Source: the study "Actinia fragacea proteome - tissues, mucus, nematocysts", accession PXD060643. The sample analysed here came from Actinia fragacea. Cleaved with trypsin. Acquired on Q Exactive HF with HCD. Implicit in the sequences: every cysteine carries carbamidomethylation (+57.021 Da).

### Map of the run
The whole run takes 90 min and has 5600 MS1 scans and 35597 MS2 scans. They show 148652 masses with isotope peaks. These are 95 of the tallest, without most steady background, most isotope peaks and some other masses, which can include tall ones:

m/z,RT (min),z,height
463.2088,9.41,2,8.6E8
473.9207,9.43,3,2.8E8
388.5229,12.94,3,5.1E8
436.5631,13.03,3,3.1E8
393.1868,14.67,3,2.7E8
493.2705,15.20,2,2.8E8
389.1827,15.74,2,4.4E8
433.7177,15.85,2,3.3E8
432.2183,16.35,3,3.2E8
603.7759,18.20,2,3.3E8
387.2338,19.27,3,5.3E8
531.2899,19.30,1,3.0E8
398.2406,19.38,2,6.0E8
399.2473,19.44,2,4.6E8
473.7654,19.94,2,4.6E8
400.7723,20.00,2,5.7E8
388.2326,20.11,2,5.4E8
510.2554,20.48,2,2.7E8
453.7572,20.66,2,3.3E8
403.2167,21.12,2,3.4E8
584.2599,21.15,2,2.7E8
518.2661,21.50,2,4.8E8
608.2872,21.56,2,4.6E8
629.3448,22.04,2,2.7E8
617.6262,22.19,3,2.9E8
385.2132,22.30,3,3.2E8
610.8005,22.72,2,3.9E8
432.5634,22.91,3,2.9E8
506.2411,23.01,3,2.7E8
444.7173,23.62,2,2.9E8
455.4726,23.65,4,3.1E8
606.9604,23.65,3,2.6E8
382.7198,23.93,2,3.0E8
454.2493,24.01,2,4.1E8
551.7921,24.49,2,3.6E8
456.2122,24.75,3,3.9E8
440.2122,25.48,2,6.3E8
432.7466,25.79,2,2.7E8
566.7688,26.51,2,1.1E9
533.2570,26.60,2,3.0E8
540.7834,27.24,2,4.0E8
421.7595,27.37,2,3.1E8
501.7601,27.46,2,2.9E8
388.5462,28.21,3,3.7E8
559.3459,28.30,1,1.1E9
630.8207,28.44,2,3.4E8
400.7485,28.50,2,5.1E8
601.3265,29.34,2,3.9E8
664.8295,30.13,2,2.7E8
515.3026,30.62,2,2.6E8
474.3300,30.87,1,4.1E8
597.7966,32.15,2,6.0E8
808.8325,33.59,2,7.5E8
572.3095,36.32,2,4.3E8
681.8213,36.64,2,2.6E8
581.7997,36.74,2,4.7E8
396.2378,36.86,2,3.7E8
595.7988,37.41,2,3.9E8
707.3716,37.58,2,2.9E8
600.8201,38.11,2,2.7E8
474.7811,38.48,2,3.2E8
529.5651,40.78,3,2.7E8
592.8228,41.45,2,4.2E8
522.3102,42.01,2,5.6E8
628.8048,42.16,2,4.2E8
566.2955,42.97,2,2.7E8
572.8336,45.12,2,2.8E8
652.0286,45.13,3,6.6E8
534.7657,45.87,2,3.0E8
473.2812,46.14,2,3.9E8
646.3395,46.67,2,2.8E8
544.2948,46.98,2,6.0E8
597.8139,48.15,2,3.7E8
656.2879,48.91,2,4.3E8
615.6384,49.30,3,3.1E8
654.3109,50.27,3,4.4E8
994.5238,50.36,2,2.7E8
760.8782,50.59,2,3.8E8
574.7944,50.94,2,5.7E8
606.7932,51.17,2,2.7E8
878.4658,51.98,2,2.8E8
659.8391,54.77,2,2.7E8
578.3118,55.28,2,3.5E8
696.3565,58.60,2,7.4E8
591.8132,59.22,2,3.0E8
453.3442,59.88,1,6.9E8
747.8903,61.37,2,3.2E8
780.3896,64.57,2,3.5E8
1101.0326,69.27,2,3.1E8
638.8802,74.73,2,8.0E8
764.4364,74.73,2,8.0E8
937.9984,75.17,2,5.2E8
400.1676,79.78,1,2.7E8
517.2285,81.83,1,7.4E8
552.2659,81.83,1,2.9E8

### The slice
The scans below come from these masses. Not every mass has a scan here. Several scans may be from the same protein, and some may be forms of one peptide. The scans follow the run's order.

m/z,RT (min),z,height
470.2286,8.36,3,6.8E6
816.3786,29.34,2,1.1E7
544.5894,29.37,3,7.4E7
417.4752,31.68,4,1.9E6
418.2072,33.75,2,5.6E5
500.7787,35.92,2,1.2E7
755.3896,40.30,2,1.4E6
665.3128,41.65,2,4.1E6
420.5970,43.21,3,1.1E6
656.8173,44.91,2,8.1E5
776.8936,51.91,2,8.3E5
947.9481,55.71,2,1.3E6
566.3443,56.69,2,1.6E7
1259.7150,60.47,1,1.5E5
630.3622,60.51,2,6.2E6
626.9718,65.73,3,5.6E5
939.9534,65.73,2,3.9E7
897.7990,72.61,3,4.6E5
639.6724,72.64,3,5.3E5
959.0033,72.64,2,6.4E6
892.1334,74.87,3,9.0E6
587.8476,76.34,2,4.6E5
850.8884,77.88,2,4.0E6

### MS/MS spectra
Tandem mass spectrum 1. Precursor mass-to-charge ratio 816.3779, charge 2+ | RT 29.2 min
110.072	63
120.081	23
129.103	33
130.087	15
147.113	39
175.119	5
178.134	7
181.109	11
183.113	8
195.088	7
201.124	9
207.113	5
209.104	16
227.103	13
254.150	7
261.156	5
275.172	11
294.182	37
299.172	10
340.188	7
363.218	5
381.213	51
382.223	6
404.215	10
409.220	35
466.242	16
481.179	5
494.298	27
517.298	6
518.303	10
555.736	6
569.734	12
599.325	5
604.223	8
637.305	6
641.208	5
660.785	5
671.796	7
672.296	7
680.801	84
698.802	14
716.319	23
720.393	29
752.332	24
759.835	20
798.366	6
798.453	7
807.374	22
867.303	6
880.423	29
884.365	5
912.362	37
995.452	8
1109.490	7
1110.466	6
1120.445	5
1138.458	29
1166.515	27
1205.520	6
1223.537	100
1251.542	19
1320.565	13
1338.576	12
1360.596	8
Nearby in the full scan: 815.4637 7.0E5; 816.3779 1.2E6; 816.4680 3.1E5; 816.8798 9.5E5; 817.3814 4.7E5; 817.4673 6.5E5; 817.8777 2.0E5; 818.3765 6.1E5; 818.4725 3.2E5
Rank 1: LSAHGGNDCPELSFK
How sure: confident
Explained peaks: 1223.537: y11+ | 680.801: y12++ | 110.072: imm. H | 381.213: y3+ | 147.113: y1+ | 294.182: y2+ | 912.362: b9+ | 409.220: b4+ | 129.103: y1-H2O+ | 880.423: y7+ | 720.393: y6+ | 1138.458: b11+ | 494.298: y4+ | 1166.515: y10+ | 752.332: b8+ | 716.319: y13++ | 120.081: imm. F | 807.374: p-H2O++ | 759.835: y14++ | 1251.542: b12+ | 466.242: b5+ | 209.104: int AH | 130.087: y1-NH3+ | 227.103: int PE | 1320.565: b13-H2O+ | 569.734: b11++ | 1338.576: b13+ | 181.109: int AH-CO | 201.124: b2+ | 995.452: y8+ | 183.113: b2-H2O+ | 1360.596: y12+ | 672.296: y12-H2O++ 13C | 195.088: int HG | 1109.490: y9+ | 340.188: int PEL | 671.796: y12-H2O++ | 254.150: b3-H2O+ | 1110.466: a11+ | 1205.520: y11-H2O+ | 637.305: b7+ | 884.365: a9+ | 660.785: b13-H2O++ | 1120.445: b11-H2O+

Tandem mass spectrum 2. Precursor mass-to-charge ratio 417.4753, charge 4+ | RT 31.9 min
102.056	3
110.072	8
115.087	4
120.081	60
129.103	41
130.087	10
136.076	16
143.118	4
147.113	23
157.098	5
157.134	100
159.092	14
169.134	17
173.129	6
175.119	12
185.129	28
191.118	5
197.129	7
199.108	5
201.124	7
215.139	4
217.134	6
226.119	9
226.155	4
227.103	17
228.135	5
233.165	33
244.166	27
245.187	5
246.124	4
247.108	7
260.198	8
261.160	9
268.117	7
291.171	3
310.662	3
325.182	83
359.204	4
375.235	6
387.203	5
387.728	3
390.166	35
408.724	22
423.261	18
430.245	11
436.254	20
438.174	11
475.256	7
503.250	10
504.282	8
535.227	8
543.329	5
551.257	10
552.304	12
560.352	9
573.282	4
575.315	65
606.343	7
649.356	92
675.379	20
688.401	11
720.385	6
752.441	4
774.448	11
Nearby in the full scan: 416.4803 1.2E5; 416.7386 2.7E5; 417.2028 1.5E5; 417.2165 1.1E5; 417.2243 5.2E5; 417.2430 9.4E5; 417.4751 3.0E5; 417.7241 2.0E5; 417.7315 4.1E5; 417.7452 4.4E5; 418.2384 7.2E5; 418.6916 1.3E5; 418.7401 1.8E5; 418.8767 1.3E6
Rank 1: ANHDIPFPVDGTVKR picked at isotope +1
How sure: fairly confident
Explained peaks: 120.081: imm. F | 675.379: y6+ | 436.254: y8++ | 175.119: y1+ | 438.174: b4+ | 774.448: y7+ | 551.257: b5+ | 560.352: y5+ | 110.072: imm. H | 606.343: y11-NH3++ | 543.329: y5-NH3+ | 291.171: y8+++ | 387.728: y7++

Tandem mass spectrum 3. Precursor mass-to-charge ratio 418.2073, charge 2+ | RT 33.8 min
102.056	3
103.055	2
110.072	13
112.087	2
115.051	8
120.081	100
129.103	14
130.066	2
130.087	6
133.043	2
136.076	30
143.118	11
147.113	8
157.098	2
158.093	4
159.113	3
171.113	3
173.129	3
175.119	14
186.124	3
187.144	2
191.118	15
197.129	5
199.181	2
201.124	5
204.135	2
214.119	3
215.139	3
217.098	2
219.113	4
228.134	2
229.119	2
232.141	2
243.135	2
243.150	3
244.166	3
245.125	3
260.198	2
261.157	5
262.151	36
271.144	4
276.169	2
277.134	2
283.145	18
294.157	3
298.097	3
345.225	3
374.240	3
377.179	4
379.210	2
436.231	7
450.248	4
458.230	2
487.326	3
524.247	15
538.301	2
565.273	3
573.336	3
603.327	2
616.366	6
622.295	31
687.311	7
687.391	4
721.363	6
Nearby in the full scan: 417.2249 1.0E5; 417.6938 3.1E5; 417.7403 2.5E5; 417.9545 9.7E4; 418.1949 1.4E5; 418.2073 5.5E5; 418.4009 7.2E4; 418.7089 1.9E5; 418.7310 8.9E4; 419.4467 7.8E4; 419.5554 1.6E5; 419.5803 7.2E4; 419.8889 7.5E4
Rank 1: (+43.01)-AVGEFNR
How sure: fairly confident
Explained peaks: 120.081: imm. F | 622.295: y5+ | 283.145: y4++ | 175.119: y1+ | 129.103: int VG-CO | 115.051: b1+ | 436.231: y3+ | 721.363: y6+ | 271.144: b3+ | 158.093: y1-NH3+ | 243.150: a3+ | 102.056: imm. E | 565.273: y4+ | 214.119: b2+ | 186.124: a2+ | 157.098: int VG | 112.087: imm. R-NH3

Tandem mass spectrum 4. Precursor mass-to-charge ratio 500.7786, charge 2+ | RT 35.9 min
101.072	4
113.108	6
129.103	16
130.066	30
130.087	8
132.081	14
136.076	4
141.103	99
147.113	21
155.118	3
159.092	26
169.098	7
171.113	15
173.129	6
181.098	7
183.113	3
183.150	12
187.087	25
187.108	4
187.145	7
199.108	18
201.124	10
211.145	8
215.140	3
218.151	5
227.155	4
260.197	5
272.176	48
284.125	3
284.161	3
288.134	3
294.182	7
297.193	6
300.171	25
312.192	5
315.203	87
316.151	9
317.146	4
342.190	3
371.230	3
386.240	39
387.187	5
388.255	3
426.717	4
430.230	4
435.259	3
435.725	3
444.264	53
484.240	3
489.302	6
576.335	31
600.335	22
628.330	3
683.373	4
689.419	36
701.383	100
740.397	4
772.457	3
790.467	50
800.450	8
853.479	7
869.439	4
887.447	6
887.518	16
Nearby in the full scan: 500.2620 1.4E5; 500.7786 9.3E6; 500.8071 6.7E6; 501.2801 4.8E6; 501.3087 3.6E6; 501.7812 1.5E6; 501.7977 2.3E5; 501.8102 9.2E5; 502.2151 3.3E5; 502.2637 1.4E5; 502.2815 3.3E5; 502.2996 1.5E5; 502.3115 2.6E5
Rank 1: LWTVDAPAK
How sure: confident
Explained peaks: 701.383: y7+ | 141.103: int AP-CO | 315.203: y3+ | 272.176: a2+ | 386.240: y4+ | 159.092: imm. W | 300.171: b2+ | 600.335: y6+ | 147.113: y1+ | 129.103: y1-H2O+ | 201.124: y2-NH3+ | 316.151: int TVD | 130.087: y1-NH3+ | 169.098: int AP | 297.193: y3-H2O+ | 218.151: y2+ | 387.187: int TVDA | 683.373: y7-H2O+ | 484.240: y5-NH3+ | 435.725: y8-NH3++ | 288.134: int WT | 284.125: int DAP | 342.190: y7-H2O++
Likely interfering peptide: IPTISTQLK (2+, m/z 500.81): 211.145: b2+ | 260.197: y2+ | 312.192: b3+ | 388.255: y3+ | 489.302: y4+ | 576.335: y5+ | 689.419: y6+ | 790.467: y7+ | 887.518: y8+

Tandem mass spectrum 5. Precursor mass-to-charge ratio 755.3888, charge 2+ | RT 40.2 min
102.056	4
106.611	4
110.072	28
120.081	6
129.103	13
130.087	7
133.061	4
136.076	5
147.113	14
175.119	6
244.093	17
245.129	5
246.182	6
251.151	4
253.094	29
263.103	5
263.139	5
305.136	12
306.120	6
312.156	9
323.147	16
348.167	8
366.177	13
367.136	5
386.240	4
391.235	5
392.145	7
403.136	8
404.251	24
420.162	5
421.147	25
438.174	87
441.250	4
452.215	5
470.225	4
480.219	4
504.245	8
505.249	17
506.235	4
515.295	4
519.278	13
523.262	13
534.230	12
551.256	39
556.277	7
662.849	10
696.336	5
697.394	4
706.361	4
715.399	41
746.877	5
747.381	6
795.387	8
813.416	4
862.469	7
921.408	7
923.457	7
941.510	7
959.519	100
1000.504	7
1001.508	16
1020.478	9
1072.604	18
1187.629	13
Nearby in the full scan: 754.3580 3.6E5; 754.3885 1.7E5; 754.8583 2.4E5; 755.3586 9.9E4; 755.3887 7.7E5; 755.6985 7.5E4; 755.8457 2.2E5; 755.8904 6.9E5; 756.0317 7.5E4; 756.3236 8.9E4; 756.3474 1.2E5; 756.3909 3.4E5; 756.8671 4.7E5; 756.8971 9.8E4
Rank 1: ANHDIPFPVDGTVK
How sure: confident
Explained peaks: 959.519: y9+ | 438.174: b4+ | 715.399: y7+ | 551.256: b5+ | 253.094: int HD | 110.072: imm. H | 421.147: b4-NH3+ | 404.251: y4+ | 1072.604: y10+ | 323.147: b3+ | 147.113: y1+ | 129.103: y1-H2O+ | 523.262: a5+ | 1187.629: y11+ | 366.177: int HDI | 519.278: y5+ | 305.136: b3-H2O+ | 534.230: b5-NH3+ | 662.849: y12++ | 312.156: int PVD | 941.510: y9-H2O+ | 862.469: y8+ | 130.087: y1-NH3+ | 556.277: int PFPVD | 306.120: b3-NH3+ | 120.081: imm. F | 747.381: p-NH3++ 13C | 246.182: y2+ | 367.136: int NHD | 420.162: b4-H2O+ | 245.129: int PF | 746.877: p-NH3++ | 386.240: y4-H2O+ | 470.225: int PVDGT | 480.219: int NHDI | 697.394: y7-H2O+ | 441.250: int PFPV

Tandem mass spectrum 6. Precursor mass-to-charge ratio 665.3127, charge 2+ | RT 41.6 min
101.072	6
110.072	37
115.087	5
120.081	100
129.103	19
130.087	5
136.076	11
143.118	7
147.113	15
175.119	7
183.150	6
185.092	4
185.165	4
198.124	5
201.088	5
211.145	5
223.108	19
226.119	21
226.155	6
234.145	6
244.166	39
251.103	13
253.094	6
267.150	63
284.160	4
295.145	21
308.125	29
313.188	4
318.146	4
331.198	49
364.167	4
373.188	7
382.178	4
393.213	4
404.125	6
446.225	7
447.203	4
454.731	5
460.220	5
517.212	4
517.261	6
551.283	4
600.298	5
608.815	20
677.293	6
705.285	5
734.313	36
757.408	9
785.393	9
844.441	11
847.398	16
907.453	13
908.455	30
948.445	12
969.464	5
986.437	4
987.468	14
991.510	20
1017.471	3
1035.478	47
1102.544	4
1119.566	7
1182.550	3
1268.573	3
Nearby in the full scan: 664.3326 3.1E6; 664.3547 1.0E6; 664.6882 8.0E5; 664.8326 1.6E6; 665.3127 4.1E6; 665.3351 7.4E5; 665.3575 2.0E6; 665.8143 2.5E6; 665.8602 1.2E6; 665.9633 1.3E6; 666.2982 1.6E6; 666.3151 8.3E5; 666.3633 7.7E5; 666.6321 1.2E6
Rank 1: FFSTLGCADPSK
How sure: confident
Explained peaks: 120.081: imm. F | 267.150: a2+ | 331.198: y3+ | 1035.478: y10+ | 734.313: y7+ | 295.145: b2+ | 129.103: y1-H2O+ | 847.398: y8+ | 147.113: y1+ | 948.445: y9+ | 446.225: y4+ | 677.293: y6+ | 404.125: int GCAD | 234.145: y2+ | 517.261: y5+ | 130.087: y1-NH3+ | 382.178: b3+ | 364.167: b3-H2O+ | 313.188: y3-H2O+ | 185.092: int PS | 1017.471: y10-H2O+ | 1182.550: y11+

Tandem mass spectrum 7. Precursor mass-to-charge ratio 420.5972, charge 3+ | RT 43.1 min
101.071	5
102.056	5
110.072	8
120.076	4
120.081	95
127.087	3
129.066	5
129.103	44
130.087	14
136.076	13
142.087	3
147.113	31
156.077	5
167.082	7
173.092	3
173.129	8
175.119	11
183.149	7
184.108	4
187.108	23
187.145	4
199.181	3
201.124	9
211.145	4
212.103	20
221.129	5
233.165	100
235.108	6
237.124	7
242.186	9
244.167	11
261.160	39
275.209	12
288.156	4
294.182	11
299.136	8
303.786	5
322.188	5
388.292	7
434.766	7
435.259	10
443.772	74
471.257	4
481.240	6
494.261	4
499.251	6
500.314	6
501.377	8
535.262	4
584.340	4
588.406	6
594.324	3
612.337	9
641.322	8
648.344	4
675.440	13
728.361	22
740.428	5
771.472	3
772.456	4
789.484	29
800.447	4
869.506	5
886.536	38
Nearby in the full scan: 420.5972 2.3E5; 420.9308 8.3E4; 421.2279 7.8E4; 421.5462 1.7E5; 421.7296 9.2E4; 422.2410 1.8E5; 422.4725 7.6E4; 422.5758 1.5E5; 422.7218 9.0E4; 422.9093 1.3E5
Rank 1: LFIPNSSLLKK
How sure: confident
Explained peaks: 233.165: a2+ | 120.081: imm. F | 443.772: y8++ | 129.103: y1-H2O+ | 261.160: b2+ | 886.536: y8+ | 147.113: y1+ | 789.484: y7+ | 212.103: int PN | 130.087: y1-NH3+ | 675.440: y6+ | 275.209: y2+ | 435.259: y8-NH3++ | 201.124: int SL | 242.186: int LK | 612.337: int PNSSLL | 299.136: int PNS | 173.129: int SL-CO | 501.377: y4+ | 388.292: y3+ | 183.149: int IP-CO | 434.766: y8-H2O++ | 499.251: int PNSSL | 588.406: y5+ | 500.314: y9++ | 869.506: y8-NH3+ | 772.456: y7-NH3+ | 184.108: int PN-CO | 211.145: int IP | 288.156: int SSL | 771.472: y7-H2O+

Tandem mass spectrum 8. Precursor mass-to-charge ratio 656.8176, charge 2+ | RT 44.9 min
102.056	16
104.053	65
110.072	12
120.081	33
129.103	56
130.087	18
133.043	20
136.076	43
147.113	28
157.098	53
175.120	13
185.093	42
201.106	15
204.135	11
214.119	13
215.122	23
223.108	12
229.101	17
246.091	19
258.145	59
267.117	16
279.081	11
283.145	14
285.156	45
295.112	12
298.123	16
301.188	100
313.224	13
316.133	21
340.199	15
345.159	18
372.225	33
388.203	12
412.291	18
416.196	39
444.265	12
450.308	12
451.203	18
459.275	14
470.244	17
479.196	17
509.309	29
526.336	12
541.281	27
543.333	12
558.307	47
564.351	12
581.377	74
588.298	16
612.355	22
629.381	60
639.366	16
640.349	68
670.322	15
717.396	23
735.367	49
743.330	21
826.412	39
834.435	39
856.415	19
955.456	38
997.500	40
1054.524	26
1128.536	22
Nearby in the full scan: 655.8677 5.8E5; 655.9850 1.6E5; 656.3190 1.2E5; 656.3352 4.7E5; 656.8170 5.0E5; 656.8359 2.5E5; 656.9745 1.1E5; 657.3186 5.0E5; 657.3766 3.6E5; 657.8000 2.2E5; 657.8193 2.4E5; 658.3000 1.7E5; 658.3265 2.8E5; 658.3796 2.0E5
Rank 1: SPMYVFTDAPGK
How sure: confident
Explained peaks: 301.188: y3+ | 104.053: imm. M | 129.103: y1-H2O+ | 157.098: a2+ | 735.367: y7+ | 136.076: imm. Y | 185.093: b2+ | 997.500: y9+ | 834.435: y8+ | 120.081: imm. F | 372.225: y4+ | 147.113: y1+ | 1128.536: y10+ | 316.133: b3+ | 451.203: a4+ | 130.087: y1-NH3+ | 479.196: b4+ | 588.298: y6+ | 298.123: b3-H2O+ | 204.135: y2+

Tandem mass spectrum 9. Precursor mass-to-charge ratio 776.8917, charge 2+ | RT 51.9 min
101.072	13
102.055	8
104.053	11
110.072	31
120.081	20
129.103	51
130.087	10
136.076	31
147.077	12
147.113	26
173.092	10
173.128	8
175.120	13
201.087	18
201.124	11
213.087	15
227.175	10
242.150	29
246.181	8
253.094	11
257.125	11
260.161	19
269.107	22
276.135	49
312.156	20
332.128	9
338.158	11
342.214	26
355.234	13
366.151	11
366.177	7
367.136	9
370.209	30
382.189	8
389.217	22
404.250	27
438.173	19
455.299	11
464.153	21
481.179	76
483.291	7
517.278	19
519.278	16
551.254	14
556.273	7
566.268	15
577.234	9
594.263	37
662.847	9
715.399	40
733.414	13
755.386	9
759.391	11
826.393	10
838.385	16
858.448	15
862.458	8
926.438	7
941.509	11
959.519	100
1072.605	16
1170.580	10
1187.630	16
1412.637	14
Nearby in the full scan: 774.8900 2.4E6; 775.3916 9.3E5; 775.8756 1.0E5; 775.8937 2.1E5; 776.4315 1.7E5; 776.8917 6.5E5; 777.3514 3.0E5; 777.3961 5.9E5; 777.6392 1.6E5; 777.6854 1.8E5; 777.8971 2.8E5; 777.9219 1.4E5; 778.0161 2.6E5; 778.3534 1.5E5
Compared with scan 5, this peptide measures about 43.01 Da heavier. Recurring here: scan 5's y2+, y4+, y5+, y7+, y9+, y10+, y11+ and y12++. Moved by the same mass: scan 5's b3+ to 366.151, b4+ to 481.179, b5+ to 594.263.
Rank 1: (+43.01)-ANHDIPFPVDGTVK
How sure: fairly confident
Explained peaks: 959.519: y9+ | 481.179: b4+ | 129.103: y1-H2O+ | 715.399: y7+ | 594.263: b5+ | 110.072: imm. H | 404.250: y4+ | 147.113: y1+ | 464.153: b4-NH3+ | 120.081: imm. F | 312.156: int PVD | 838.385: b7+ | 1072.605: y10+ | 1187.630: y11+ | 519.278: y5+ | 566.268: b10-H2O++ | 201.124: int TV | 338.158: a3+ | 366.151: b3+ | 253.094: int HD | 941.509: y9-H2O+ | 130.087: y1-NH3+ | 367.136: int NHD | 662.847: y12++ | 577.234: b5-NH3+ | 246.181: y2+ | 173.128: int TV-CO | 366.177: int HDI | 556.273: int PFPVD

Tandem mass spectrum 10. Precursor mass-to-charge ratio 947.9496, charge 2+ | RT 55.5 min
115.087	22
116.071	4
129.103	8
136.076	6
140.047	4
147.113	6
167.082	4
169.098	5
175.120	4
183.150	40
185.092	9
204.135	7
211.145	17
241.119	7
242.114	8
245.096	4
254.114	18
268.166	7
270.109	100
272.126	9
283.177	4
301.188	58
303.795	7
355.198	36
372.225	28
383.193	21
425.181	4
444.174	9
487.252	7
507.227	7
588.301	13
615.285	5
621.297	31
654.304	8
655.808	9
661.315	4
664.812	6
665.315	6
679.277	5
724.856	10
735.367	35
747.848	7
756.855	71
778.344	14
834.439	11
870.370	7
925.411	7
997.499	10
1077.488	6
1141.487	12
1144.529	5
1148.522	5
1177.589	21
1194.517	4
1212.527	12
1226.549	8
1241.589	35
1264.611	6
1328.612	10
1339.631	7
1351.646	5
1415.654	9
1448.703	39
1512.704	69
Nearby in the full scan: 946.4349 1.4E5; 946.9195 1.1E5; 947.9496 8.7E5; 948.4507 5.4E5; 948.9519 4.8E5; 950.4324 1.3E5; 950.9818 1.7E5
Against scan 8, this peptide measures about 582.26 Da heavier. Recurring here: that scan's y1+, y2+, y3+, y4+, y6+, y7+, y8+ and y9+.
Rank 1: GN(+0.98)PLPSSPM(+15.99)YVFTDAPGK
How sure: fairly confident
Explained peaks: 270.109: b3+ | 756.855: y14++ | 1512.704: y14+ | 301.188: y3+ | 183.150: int PL-CO | 1448.703: y14-CH4SO+ | 355.198: y4-NH3+ | 1241.589: y11+ | 735.367: y7+ | 621.297: y11++ | 372.225: y4+ | 383.193: b4+ | 1177.589: y11-CH4SO+ | 254.114: int PSS-H2O | 211.145: int PL | 588.301: y6+ | 834.439: y8+ | 724.856: y14-CH4SO++ | 997.499: y9+ | 1328.612: y12+ | 655.808: y12-H2O++ | 1415.654: y13+ | 185.092: int PS | 272.126: int PSS | 129.103: y1-H2O+ | 654.304: b7+ | 242.114: a3+ | 507.227: int PM(+15.99)YV | 747.848: y14-H2O++ | 204.135: y2+ | 487.252: y5+ | 665.315: y12++ 13C | 136.076: imm. Y | 147.113: y1+ | 664.812: y12++ | 169.098: int AP | 679.277: int PSSPM(+15.99)Y | 1351.646: y13-CH4SO+ | 1144.529: y10+ | 283.177: y3-H2O+ | 167.082: int PS-H2O | 245.096: int PM(+15.99)

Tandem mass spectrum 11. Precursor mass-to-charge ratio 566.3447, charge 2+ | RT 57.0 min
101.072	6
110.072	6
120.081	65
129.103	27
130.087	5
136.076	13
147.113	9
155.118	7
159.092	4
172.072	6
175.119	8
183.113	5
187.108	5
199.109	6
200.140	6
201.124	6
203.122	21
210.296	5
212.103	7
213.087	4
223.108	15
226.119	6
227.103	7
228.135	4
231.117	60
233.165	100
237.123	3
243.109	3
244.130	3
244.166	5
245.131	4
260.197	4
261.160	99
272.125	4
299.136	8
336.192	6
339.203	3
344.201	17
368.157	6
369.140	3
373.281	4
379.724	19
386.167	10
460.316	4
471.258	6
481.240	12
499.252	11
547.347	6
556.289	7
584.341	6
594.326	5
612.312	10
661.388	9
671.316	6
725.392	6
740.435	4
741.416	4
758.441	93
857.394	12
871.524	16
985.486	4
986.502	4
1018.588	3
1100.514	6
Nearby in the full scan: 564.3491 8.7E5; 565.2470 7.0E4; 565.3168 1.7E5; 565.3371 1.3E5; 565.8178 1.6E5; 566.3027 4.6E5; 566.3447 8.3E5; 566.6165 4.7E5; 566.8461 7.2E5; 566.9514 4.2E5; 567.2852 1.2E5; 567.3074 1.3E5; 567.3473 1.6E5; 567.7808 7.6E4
Relative to scan 7, this peptide measures about 128.09 Da lighter. Shared peaks include scan 7's b2+ and y1+. Shifted by that mass: scan 7's y3+ to 260.197 (y2+ here), y4+ to 373.281 (y3+ here), y5+ to 460.316 (y4+ here), y6+ to 547.347 (y5+ here), y7+ to 661.388 (y6+ here).
Rank 1: LFIPNSSLLK
How sure: confident
Explained peaks: 233.165: a2+ | 261.160: b2+ | 758.441: y7+ | 120.081: imm. F | 129.103: y1-H2O+ | 379.724: y7++ | 871.524: y8+ | 499.252: int PNSSL | 386.167: int PNSS | 147.113: y1+ | 661.388: y6+ | 299.136: int PNS | 212.103: int PN | 547.347: y5+ | 201.124: int SL | 130.087: y1-NH3+ | 183.113: int SL-H2O | 373.281: y3+ | 260.197: y2+ | 460.316: y4+ | 740.435: y7-H2O+ | 741.416: y7-NH3+ | 1018.588: y9+

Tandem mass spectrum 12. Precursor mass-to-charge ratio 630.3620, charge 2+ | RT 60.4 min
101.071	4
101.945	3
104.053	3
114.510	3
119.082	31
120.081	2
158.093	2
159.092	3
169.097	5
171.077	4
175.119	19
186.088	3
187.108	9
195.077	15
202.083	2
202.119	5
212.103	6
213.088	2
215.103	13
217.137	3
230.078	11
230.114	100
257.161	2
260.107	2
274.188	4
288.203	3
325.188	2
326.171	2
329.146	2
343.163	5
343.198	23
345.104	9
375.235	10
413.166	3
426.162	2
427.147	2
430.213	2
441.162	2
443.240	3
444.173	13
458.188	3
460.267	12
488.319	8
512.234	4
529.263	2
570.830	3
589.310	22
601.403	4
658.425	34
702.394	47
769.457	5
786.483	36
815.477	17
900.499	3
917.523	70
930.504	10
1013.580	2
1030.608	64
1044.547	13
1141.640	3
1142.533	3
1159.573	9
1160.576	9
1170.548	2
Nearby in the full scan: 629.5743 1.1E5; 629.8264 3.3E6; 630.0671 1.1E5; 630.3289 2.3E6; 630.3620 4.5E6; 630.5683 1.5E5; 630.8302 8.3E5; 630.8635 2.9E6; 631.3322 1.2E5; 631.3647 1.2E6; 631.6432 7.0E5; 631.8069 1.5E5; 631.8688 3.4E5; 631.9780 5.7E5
Rank 1: TQIMQGLLSIR
How sure: confident
Explained peaks: 230.114: b2+ | 917.523: y8+ | 1030.608: y9+ | 786.483: y7+ | 658.425: y6+ | 343.198: b3+ | 175.119: y1+ | 375.235: y3+ | 488.319: y4+ | 212.103: b2-H2O+ | 769.457: y7-NH3+ | 202.119: a2+ | 601.403: y5+ | 101.071: imm. Q | 288.203: y2+ | 570.830: y10-H2O++ | 186.088: int QG | 900.499: y8-NH3+ | 1141.640: y10-NH3+ | 104.053: imm. M | 430.213: int IMQG | 213.088: b2-NH3+ | 326.171: b3-NH3+ | 325.188: b3-H2O+ | 1013.580: y9-NH3+ | 158.093: y1-NH3+ | 260.107: int MQ

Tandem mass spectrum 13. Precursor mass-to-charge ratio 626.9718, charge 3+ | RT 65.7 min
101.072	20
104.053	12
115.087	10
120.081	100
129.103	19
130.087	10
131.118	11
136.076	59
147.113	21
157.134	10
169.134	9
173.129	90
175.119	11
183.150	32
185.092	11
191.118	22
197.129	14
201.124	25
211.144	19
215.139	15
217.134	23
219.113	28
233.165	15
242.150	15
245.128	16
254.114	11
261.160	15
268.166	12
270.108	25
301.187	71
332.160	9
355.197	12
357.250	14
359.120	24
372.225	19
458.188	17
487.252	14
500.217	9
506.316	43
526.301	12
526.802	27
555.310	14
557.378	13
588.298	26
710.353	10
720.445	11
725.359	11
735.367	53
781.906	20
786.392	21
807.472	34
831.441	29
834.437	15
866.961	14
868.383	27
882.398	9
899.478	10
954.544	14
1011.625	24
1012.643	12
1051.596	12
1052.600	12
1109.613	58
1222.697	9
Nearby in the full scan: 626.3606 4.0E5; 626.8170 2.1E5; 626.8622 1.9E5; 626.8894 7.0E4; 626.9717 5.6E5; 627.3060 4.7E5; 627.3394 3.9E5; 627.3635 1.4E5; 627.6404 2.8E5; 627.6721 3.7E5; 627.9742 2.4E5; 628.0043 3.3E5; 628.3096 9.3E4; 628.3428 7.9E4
Relative to scan 10, this peptide measures about 15.99 Da lighter. Shared peaks include that scan's b3+, y1+, y3+, y4+, y5+, y6+, y7+ and y8+.
Rank 1: GN(+0.98)PLPSSPMYVFTDAPGK
How sure: fairly confident
Explained peaks: 120.081: imm. F | 301.187: y3+ | 136.076: imm. Y | 735.367: y7+ | 588.298: y6+ | 270.108: b3+ | 147.113: y1+ | 372.225: y4+ | 129.103: y1-H2O+ | 834.437: y8+ | 487.252: y5+ | 104.053: imm. M | 355.197: y4-NH3+ | 130.087: y1-NH3+ | 882.398: b9+ | 500.217: int PSSPM

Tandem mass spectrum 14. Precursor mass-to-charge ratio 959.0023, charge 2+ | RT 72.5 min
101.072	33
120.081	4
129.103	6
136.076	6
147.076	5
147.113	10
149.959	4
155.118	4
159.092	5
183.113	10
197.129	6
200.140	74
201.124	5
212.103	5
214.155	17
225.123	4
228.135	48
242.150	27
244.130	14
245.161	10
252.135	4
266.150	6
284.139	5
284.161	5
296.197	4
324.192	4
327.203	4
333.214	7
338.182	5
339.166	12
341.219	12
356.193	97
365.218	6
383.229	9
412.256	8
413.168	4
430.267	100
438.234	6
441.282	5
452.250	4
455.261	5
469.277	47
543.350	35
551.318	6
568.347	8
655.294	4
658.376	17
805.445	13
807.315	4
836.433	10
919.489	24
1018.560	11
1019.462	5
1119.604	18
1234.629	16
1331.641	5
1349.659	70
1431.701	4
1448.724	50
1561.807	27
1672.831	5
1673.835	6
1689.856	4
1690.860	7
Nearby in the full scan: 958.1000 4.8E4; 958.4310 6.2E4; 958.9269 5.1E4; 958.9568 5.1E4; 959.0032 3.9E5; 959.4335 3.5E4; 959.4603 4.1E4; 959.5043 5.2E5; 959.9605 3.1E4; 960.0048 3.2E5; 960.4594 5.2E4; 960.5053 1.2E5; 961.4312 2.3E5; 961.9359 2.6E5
Rank 1: NIQLVDDTVNFDLPSVK
How sure: confident
Explained peaks: 430.267: y4+ | 356.193: b3+ | 200.140: a2+ | 1349.659: y12+ | 1448.724: y13+ | 228.135: b2+ | 469.277: b4+ | 543.350: y5+ | 101.072: imm. Q | 1561.807: y14+ | 242.150: int IQ | 919.489: y8+ | 1119.604: y10+ | 214.155: int IQ-CO | 658.376: y6+ | 1234.629: y11+ | 805.445: y7+ | 339.166: b3-NH3+ | 341.219: int QLV | 1018.560: y9+ | 147.113: y1+ | 836.433: y15-H2O++ | 183.113: int TV-H2O | 412.256: y4-H2O+ | 568.347: b5+ | 333.214: y3+ | 1690.860: y15+ 13C | 129.103: y1-H2O+ | 1673.835: y15-NH3+ 13C | 266.150: int PSV-H2O | 551.318: b5-NH3+ | 1672.831: y15-NH3+ | 338.182: b3-H2O+ | 441.282: a4+ | 1331.641: y12-H2O+ | 284.161: int PSV | 201.124: int TV | 452.250: b4-NH3+ | 120.081: imm. F | 1689.856: y15+ | 1431.701: y13-NH3+

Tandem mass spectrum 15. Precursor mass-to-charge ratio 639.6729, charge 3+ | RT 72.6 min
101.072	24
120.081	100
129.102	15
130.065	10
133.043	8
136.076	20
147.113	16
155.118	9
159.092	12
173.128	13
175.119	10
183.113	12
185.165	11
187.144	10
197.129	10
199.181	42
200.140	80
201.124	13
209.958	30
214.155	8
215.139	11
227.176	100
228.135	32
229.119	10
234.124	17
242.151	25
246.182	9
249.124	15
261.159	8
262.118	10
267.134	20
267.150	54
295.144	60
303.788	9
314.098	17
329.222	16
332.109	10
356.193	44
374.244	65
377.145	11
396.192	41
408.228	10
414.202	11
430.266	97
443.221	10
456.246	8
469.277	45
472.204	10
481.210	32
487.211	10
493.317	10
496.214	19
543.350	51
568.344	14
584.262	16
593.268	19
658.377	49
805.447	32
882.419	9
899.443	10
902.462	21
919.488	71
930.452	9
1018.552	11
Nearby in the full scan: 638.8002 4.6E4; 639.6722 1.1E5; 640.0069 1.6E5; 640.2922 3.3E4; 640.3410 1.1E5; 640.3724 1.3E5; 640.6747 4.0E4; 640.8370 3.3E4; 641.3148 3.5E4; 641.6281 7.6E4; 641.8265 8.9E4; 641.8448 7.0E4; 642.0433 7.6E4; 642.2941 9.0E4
The same neutral mass as scan 14, in a different charge state and at about the same time. Shared peaks include scan 14's b5+, y1+, y4+, y5+, y6+, y7+, y8+ and y9+.
Rank 1: NIQLVDDTVNFDLPSVK
How sure: confident
Explained peaks: 120.081: imm. F | 430.266: y4+ | 200.140: a2+ | 919.488: y8+ | 543.350: y5+ | 658.377: y6+ | 469.277: b4+ | 356.193: b3+ | 805.447: y7+ | 228.135: b2+ | 242.151: int IQ | 101.072: imm. Q | 902.462: y8-NH3+ | 234.124: int NF-CO | 314.098: int DDT-H2O | 147.113: y1+ | 129.102: y1-H2O+ | 568.344: b5+ | 201.124: int TV | 173.128: int TV-CO | 183.113: int TV-H2O | 377.145: int NFD | 1018.552: y9+ | 332.109: int DDT | 262.118: int NF | 229.119: int DL | 899.443: b8+ | 882.419: b8-NH3+ | 246.182: y2+ | 456.246: int QLVD | 214.155: int IQ-CO

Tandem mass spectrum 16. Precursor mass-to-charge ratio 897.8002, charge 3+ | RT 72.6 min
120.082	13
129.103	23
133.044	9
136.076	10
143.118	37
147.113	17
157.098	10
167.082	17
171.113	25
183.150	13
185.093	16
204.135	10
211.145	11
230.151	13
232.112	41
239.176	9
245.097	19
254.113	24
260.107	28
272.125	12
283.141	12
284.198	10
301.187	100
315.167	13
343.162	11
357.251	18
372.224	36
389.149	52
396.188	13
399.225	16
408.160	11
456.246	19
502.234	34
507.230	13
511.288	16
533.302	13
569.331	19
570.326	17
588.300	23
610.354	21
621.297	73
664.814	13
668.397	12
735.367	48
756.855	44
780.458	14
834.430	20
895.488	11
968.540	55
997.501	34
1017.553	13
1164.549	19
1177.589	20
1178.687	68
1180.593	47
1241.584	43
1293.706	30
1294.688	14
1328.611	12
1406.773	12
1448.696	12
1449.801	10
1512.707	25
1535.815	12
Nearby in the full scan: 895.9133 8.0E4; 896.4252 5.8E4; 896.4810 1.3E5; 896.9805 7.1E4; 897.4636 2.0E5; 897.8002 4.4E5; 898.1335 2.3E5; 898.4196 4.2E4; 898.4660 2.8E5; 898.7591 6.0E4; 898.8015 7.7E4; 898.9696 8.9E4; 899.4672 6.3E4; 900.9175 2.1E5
Rank 1: GIIDGIVKGN(+0.98)PLPSSPM(+15.99)YVFTDAPGK picked at isotope +1
How sure: fairly confident
Explained peaks: 301.187: y3+ | 621.297: y11++ | 1178.687: b12+ | 968.540: b10+ | 735.367: y7+ | 756.855: y14++ | 1241.584: y11+ | 143.118: a2+ | 372.224: y4+ | 997.501: y9+ | 171.113: b2+ | 1512.707: y14+ | 254.113: int PSS-H2O | 129.103: y1-H2O+ | 588.300: y6+ | 834.430: y8+ | 1177.589: y11-CH4SO+ | 456.246: b5+ | 245.097: int PM(+15.99) | 569.331: b6+ | 147.113: y1+ | 167.082: int PS-H2O | 399.225: b4+ | 185.093: int PS | 120.082: imm. F | 507.230: int PM(+15.99)YV | 183.150: int PL-CO | 664.814: y12++ | 533.302: b11++ | 272.125: int PSS | 1328.611: y12+ | 668.397: b7+ | 408.160: int PM(+15.99)Y | 211.145: int PL | 136.076: imm. Y | 204.135: y2+ | 1449.801: b15+ | 157.098: int PS-CO | 284.198: b3+

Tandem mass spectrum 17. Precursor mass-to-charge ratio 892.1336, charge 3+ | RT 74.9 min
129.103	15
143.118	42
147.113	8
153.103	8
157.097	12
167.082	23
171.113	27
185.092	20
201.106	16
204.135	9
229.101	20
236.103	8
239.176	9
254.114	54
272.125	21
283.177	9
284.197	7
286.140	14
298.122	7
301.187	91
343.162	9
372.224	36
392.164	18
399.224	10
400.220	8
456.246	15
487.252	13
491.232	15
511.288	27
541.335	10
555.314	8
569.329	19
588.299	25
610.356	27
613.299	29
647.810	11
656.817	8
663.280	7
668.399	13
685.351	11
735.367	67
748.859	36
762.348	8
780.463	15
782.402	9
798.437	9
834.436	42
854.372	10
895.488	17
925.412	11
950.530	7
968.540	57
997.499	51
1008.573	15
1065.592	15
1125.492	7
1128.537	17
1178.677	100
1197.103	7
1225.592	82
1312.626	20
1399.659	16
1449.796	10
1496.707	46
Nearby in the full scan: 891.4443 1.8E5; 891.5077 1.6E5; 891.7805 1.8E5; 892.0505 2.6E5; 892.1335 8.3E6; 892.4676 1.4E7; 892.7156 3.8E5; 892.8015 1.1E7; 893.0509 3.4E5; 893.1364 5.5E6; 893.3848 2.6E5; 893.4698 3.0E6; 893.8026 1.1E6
Compared with scan 13, the neutral mass is about 795.49 Da heavier. The peaks in common include that scan's y1+, y3+, y4+, y5+, y6+, y7+ and y8+. Moved by the same mass: that scan's b3+ to 1065.592 (b11+ here).
Rank 1: GIIDGIVKGN(+0.98)PLPSSPMYVFTDAPGK
How sure: confident
Explained peaks: 1178.677: b12+ | 301.187: y3+ | 1225.592: y11+ | 735.367: y7+ | 968.540: b10+ | 254.114: int PSS-H2O | 997.499: y9+ | 1496.707: y14+ | 143.118: a2+ | 834.436: y8+ | 372.224: y4+ | 748.859: y14++ | 613.299: y11++ | 171.113: b2+ | 588.299: y6+ | 167.082: int PS-H2O | 272.125: int PSS | 185.092: int PS | 229.101: int PM | 1312.626: y12+ | 569.329: b6+ | 392.164: int PMY | 1128.537: y10+ | 201.106: int PM-CO | 1399.659: y13+ | 1065.592: b11+ | 491.232: int PMYV | 129.103: y1-H2O+ | 456.246: b5+ | 286.140: y6-NH3++ | 487.252: y5+ | 668.399: b7+ | 157.097: int PS-CO | 647.810: y12-H2O++ | 1449.796: b15+ | 541.335: a6+ | 399.224: b4+ | 204.135: y2+ | 283.177: y3-H2O+ | 400.220: int VKGN(+0.98) | 656.817: y12++ | 153.103: b2-H2O+ | 147.113: y1+ | 284.197: b3+ | 663.280: int PSSPMY | 950.530: b10-H2O+

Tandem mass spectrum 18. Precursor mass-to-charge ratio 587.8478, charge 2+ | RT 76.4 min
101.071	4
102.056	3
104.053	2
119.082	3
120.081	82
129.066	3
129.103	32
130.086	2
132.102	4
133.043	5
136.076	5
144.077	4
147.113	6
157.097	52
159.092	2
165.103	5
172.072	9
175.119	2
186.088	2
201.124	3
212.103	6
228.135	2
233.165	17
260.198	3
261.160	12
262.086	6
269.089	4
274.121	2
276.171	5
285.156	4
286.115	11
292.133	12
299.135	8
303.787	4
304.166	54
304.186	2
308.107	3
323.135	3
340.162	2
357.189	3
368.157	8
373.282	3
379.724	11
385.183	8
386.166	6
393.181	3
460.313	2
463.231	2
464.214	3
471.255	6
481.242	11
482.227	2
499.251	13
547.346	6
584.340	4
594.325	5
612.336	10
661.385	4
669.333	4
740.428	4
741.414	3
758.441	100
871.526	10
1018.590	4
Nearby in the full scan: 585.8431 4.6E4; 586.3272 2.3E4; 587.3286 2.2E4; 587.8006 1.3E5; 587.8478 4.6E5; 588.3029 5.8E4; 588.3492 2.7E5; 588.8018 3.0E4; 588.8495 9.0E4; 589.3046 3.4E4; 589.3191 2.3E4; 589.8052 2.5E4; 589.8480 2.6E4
Against scan 11, this peptide measures about 43.01 Da heavier. Recurring here: scan 11's y3+, y4+, y5+, y6+, y7+, y7++, y8+ and y9+. Moved by the same mass: that scan's b2+ to 304.166.
Rank 1: (+43.01)-LFIPNSSLLK
How sure: fairly confident
Explained peaks: 758.441: y7+ | 120.081: imm. F | 304.166: b2+ | 157.097: b1+ | 129.103: a1+ | 233.165: int FI-CO | 499.251: int PNSSL | 261.160: int FI | 379.724: y7++ | 612.336: int PNSSLL | 871.526: y8+ | 299.135: int PNS | 386.166: int PNSS | 547.346: y5+ | 147.113: y1+ | 212.103: int PN | 276.171: a2+ | 661.385: y6+ | 1018.590: y9+ | 740.428: y7-H2O+ | 201.124: int SL | 373.282: y3+ | 741.414: y7-NH3+ | 260.198: y2+ | 130.086: y1-NH3+ | 460.313: y4+

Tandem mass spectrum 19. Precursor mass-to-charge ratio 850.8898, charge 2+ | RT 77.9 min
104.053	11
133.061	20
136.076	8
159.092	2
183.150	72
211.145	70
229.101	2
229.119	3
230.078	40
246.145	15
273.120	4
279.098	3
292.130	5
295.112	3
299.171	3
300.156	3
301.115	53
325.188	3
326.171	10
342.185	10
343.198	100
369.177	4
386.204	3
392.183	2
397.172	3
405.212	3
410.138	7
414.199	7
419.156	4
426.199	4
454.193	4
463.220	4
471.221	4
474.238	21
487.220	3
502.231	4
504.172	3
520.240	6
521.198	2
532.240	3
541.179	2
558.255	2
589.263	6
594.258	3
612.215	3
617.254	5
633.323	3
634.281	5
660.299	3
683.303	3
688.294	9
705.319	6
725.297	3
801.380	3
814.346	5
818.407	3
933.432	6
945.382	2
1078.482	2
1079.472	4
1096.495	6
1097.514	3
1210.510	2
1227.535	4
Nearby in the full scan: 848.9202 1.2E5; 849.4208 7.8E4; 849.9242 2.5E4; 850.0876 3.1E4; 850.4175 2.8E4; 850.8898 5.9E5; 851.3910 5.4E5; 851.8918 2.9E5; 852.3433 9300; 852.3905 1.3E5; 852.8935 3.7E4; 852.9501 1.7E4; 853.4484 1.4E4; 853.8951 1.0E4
Rank 1: DNAIGYALDYMMPIN
How sure: fairly confident
Explained peaks: 343.198: y3+ | 183.150: int PI-CO | 211.145: int PI | 301.115: b3+ | 230.078: b2+ | 474.238: y4+ | 133.061: y1+ | 246.145: y2+ | 104.053: imm. M | 326.171: y3-NH3+ | 342.185: int MPI | 688.294: b7-NH3+ | 136.076: imm. Y | 414.199: b4+ | 410.138: int DYM | 705.319: b7+ | 1096.495: b10+ | 933.432: b9+ | 292.130: int GYA | 617.254: b6-NH3+ | 634.281: b6+ | 454.193: b5-NH3+ | 273.120: a3+ | 1227.535: b11+ | 471.221: b5+ | 463.220: int YALD | 1079.472: b10-NH3+ | 279.098: int DY | 300.156: int ALD | 295.112: int YM | 229.119: y2-NH3+ | 386.204: a4+ | 801.380: b8-NH3+ | 405.212: int AIGY | 397.172: b4-NH3+ | 325.188: y3-H2O+ | 818.407: b8+ | 299.171: int NAI | 392.183: int LDY | 1210.510: b11-NH3+ | 1078.482: b10-H2O+ | 229.101: int MP | 541.179: int DYMM

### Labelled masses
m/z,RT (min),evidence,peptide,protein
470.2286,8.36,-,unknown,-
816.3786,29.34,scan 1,LSAHGGNDCPELSFK,Hemicentin-1-like (A0A6P8I0R0)
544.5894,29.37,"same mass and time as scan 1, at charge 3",LSAHGGNDCPELSFK,Hemicentin-1-like (A0A6P8I0R0)
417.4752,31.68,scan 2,ANHDIPFPVDGTVKR picked at isotope +1,Hemicentin-1-like (A0A6P8I0R0)
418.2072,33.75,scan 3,(+43.01)-AVGEFNR,Hemicentin-1-like (A0A6P8I0R0)
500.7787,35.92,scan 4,LWTVDAPAK,Hemicentin-1-like (A0A6P8I0R0)
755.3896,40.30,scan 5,ANHDIPFPVDGTVK,Hemicentin-1-like (A0A6P8I0R0)
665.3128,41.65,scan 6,FFSTLGCADPSK,Hemicentin-1-like (A0A6P8I0R0)
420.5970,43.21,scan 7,LFIPNSSLLKK,Hemicentin-1-like (A0A6P8I0R0)
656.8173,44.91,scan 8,SPMYVFTDAPGK,Hemicentin-1-like (A0A6P8I0R0)
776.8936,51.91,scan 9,(+43.01)-ANHDIPFPVDGTVK,Hemicentin-1-like (A0A6P8I0R0)
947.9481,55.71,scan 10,GN(+0.98)PLPSSPM(+15.99)YVFTDAPGK,Hemicentin-1-like (A0A6P8I0R0)
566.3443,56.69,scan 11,LFIPNSSLLK,Hemicentin-1-like (A0A6P8I0R0)
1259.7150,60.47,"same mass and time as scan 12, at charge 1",TQIMQGLLSIR,Hemicentin-1-like (A0A6P8I0R0)
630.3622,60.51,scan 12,TQIMQGLLSIR,Hemicentin-1-like (A0A6P8I0R0)
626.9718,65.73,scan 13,GN(+0.98)PLPSSPMYVFTDAPGK,Hemicentin-1-like (A0A6P8I0R0)
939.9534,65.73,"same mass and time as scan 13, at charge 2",GN(+0.98)PLPSSPMYVFTDAPGK,Hemicentin-1-like (A0A6P8I0R0)
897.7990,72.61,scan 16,GIIDGIVKGN(+0.98)PLPSSPM(+15.99)YVFTDAPGK picked at isotope +1,Hemicentin-1-like (A0A6P8I0R0)
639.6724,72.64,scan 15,NIQLVDDTVNFDLPSVK,Hemicentin-1-like (A0A6P8I0R0)
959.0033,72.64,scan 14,NIQLVDDTVNFDLPSVK,Hemicentin-1-like (A0A6P8I0R0)
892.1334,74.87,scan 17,GIIDGIVKGN(+0.98)PLPSSPMYVFTDAPGK,Hemicentin-1-like (A0A6P8I0R0)
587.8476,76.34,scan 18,(+43.01)-LFIPNSSLLK,Hemicentin-1-like (A0A6P8I0R0)
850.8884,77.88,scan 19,DNAIGYALDYMMPIN,Hemicentin-1-like (A0A6P8I0R0)

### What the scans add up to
- Scans 1, 2, 3, 4, 5, 6, 7, 8, 9, 10, 11, 12, 13, 14, 15, 16, 17, 18 and 19: 14 peptides of Hemicentin-1-like (LOC116297261, A0A6P8I0R0, Actinia tenebrosa). These scans cover residues 637-699, 701-712, 775-789, 824-832, 890-900, 917-933 and 965-975 of its 1064 residues.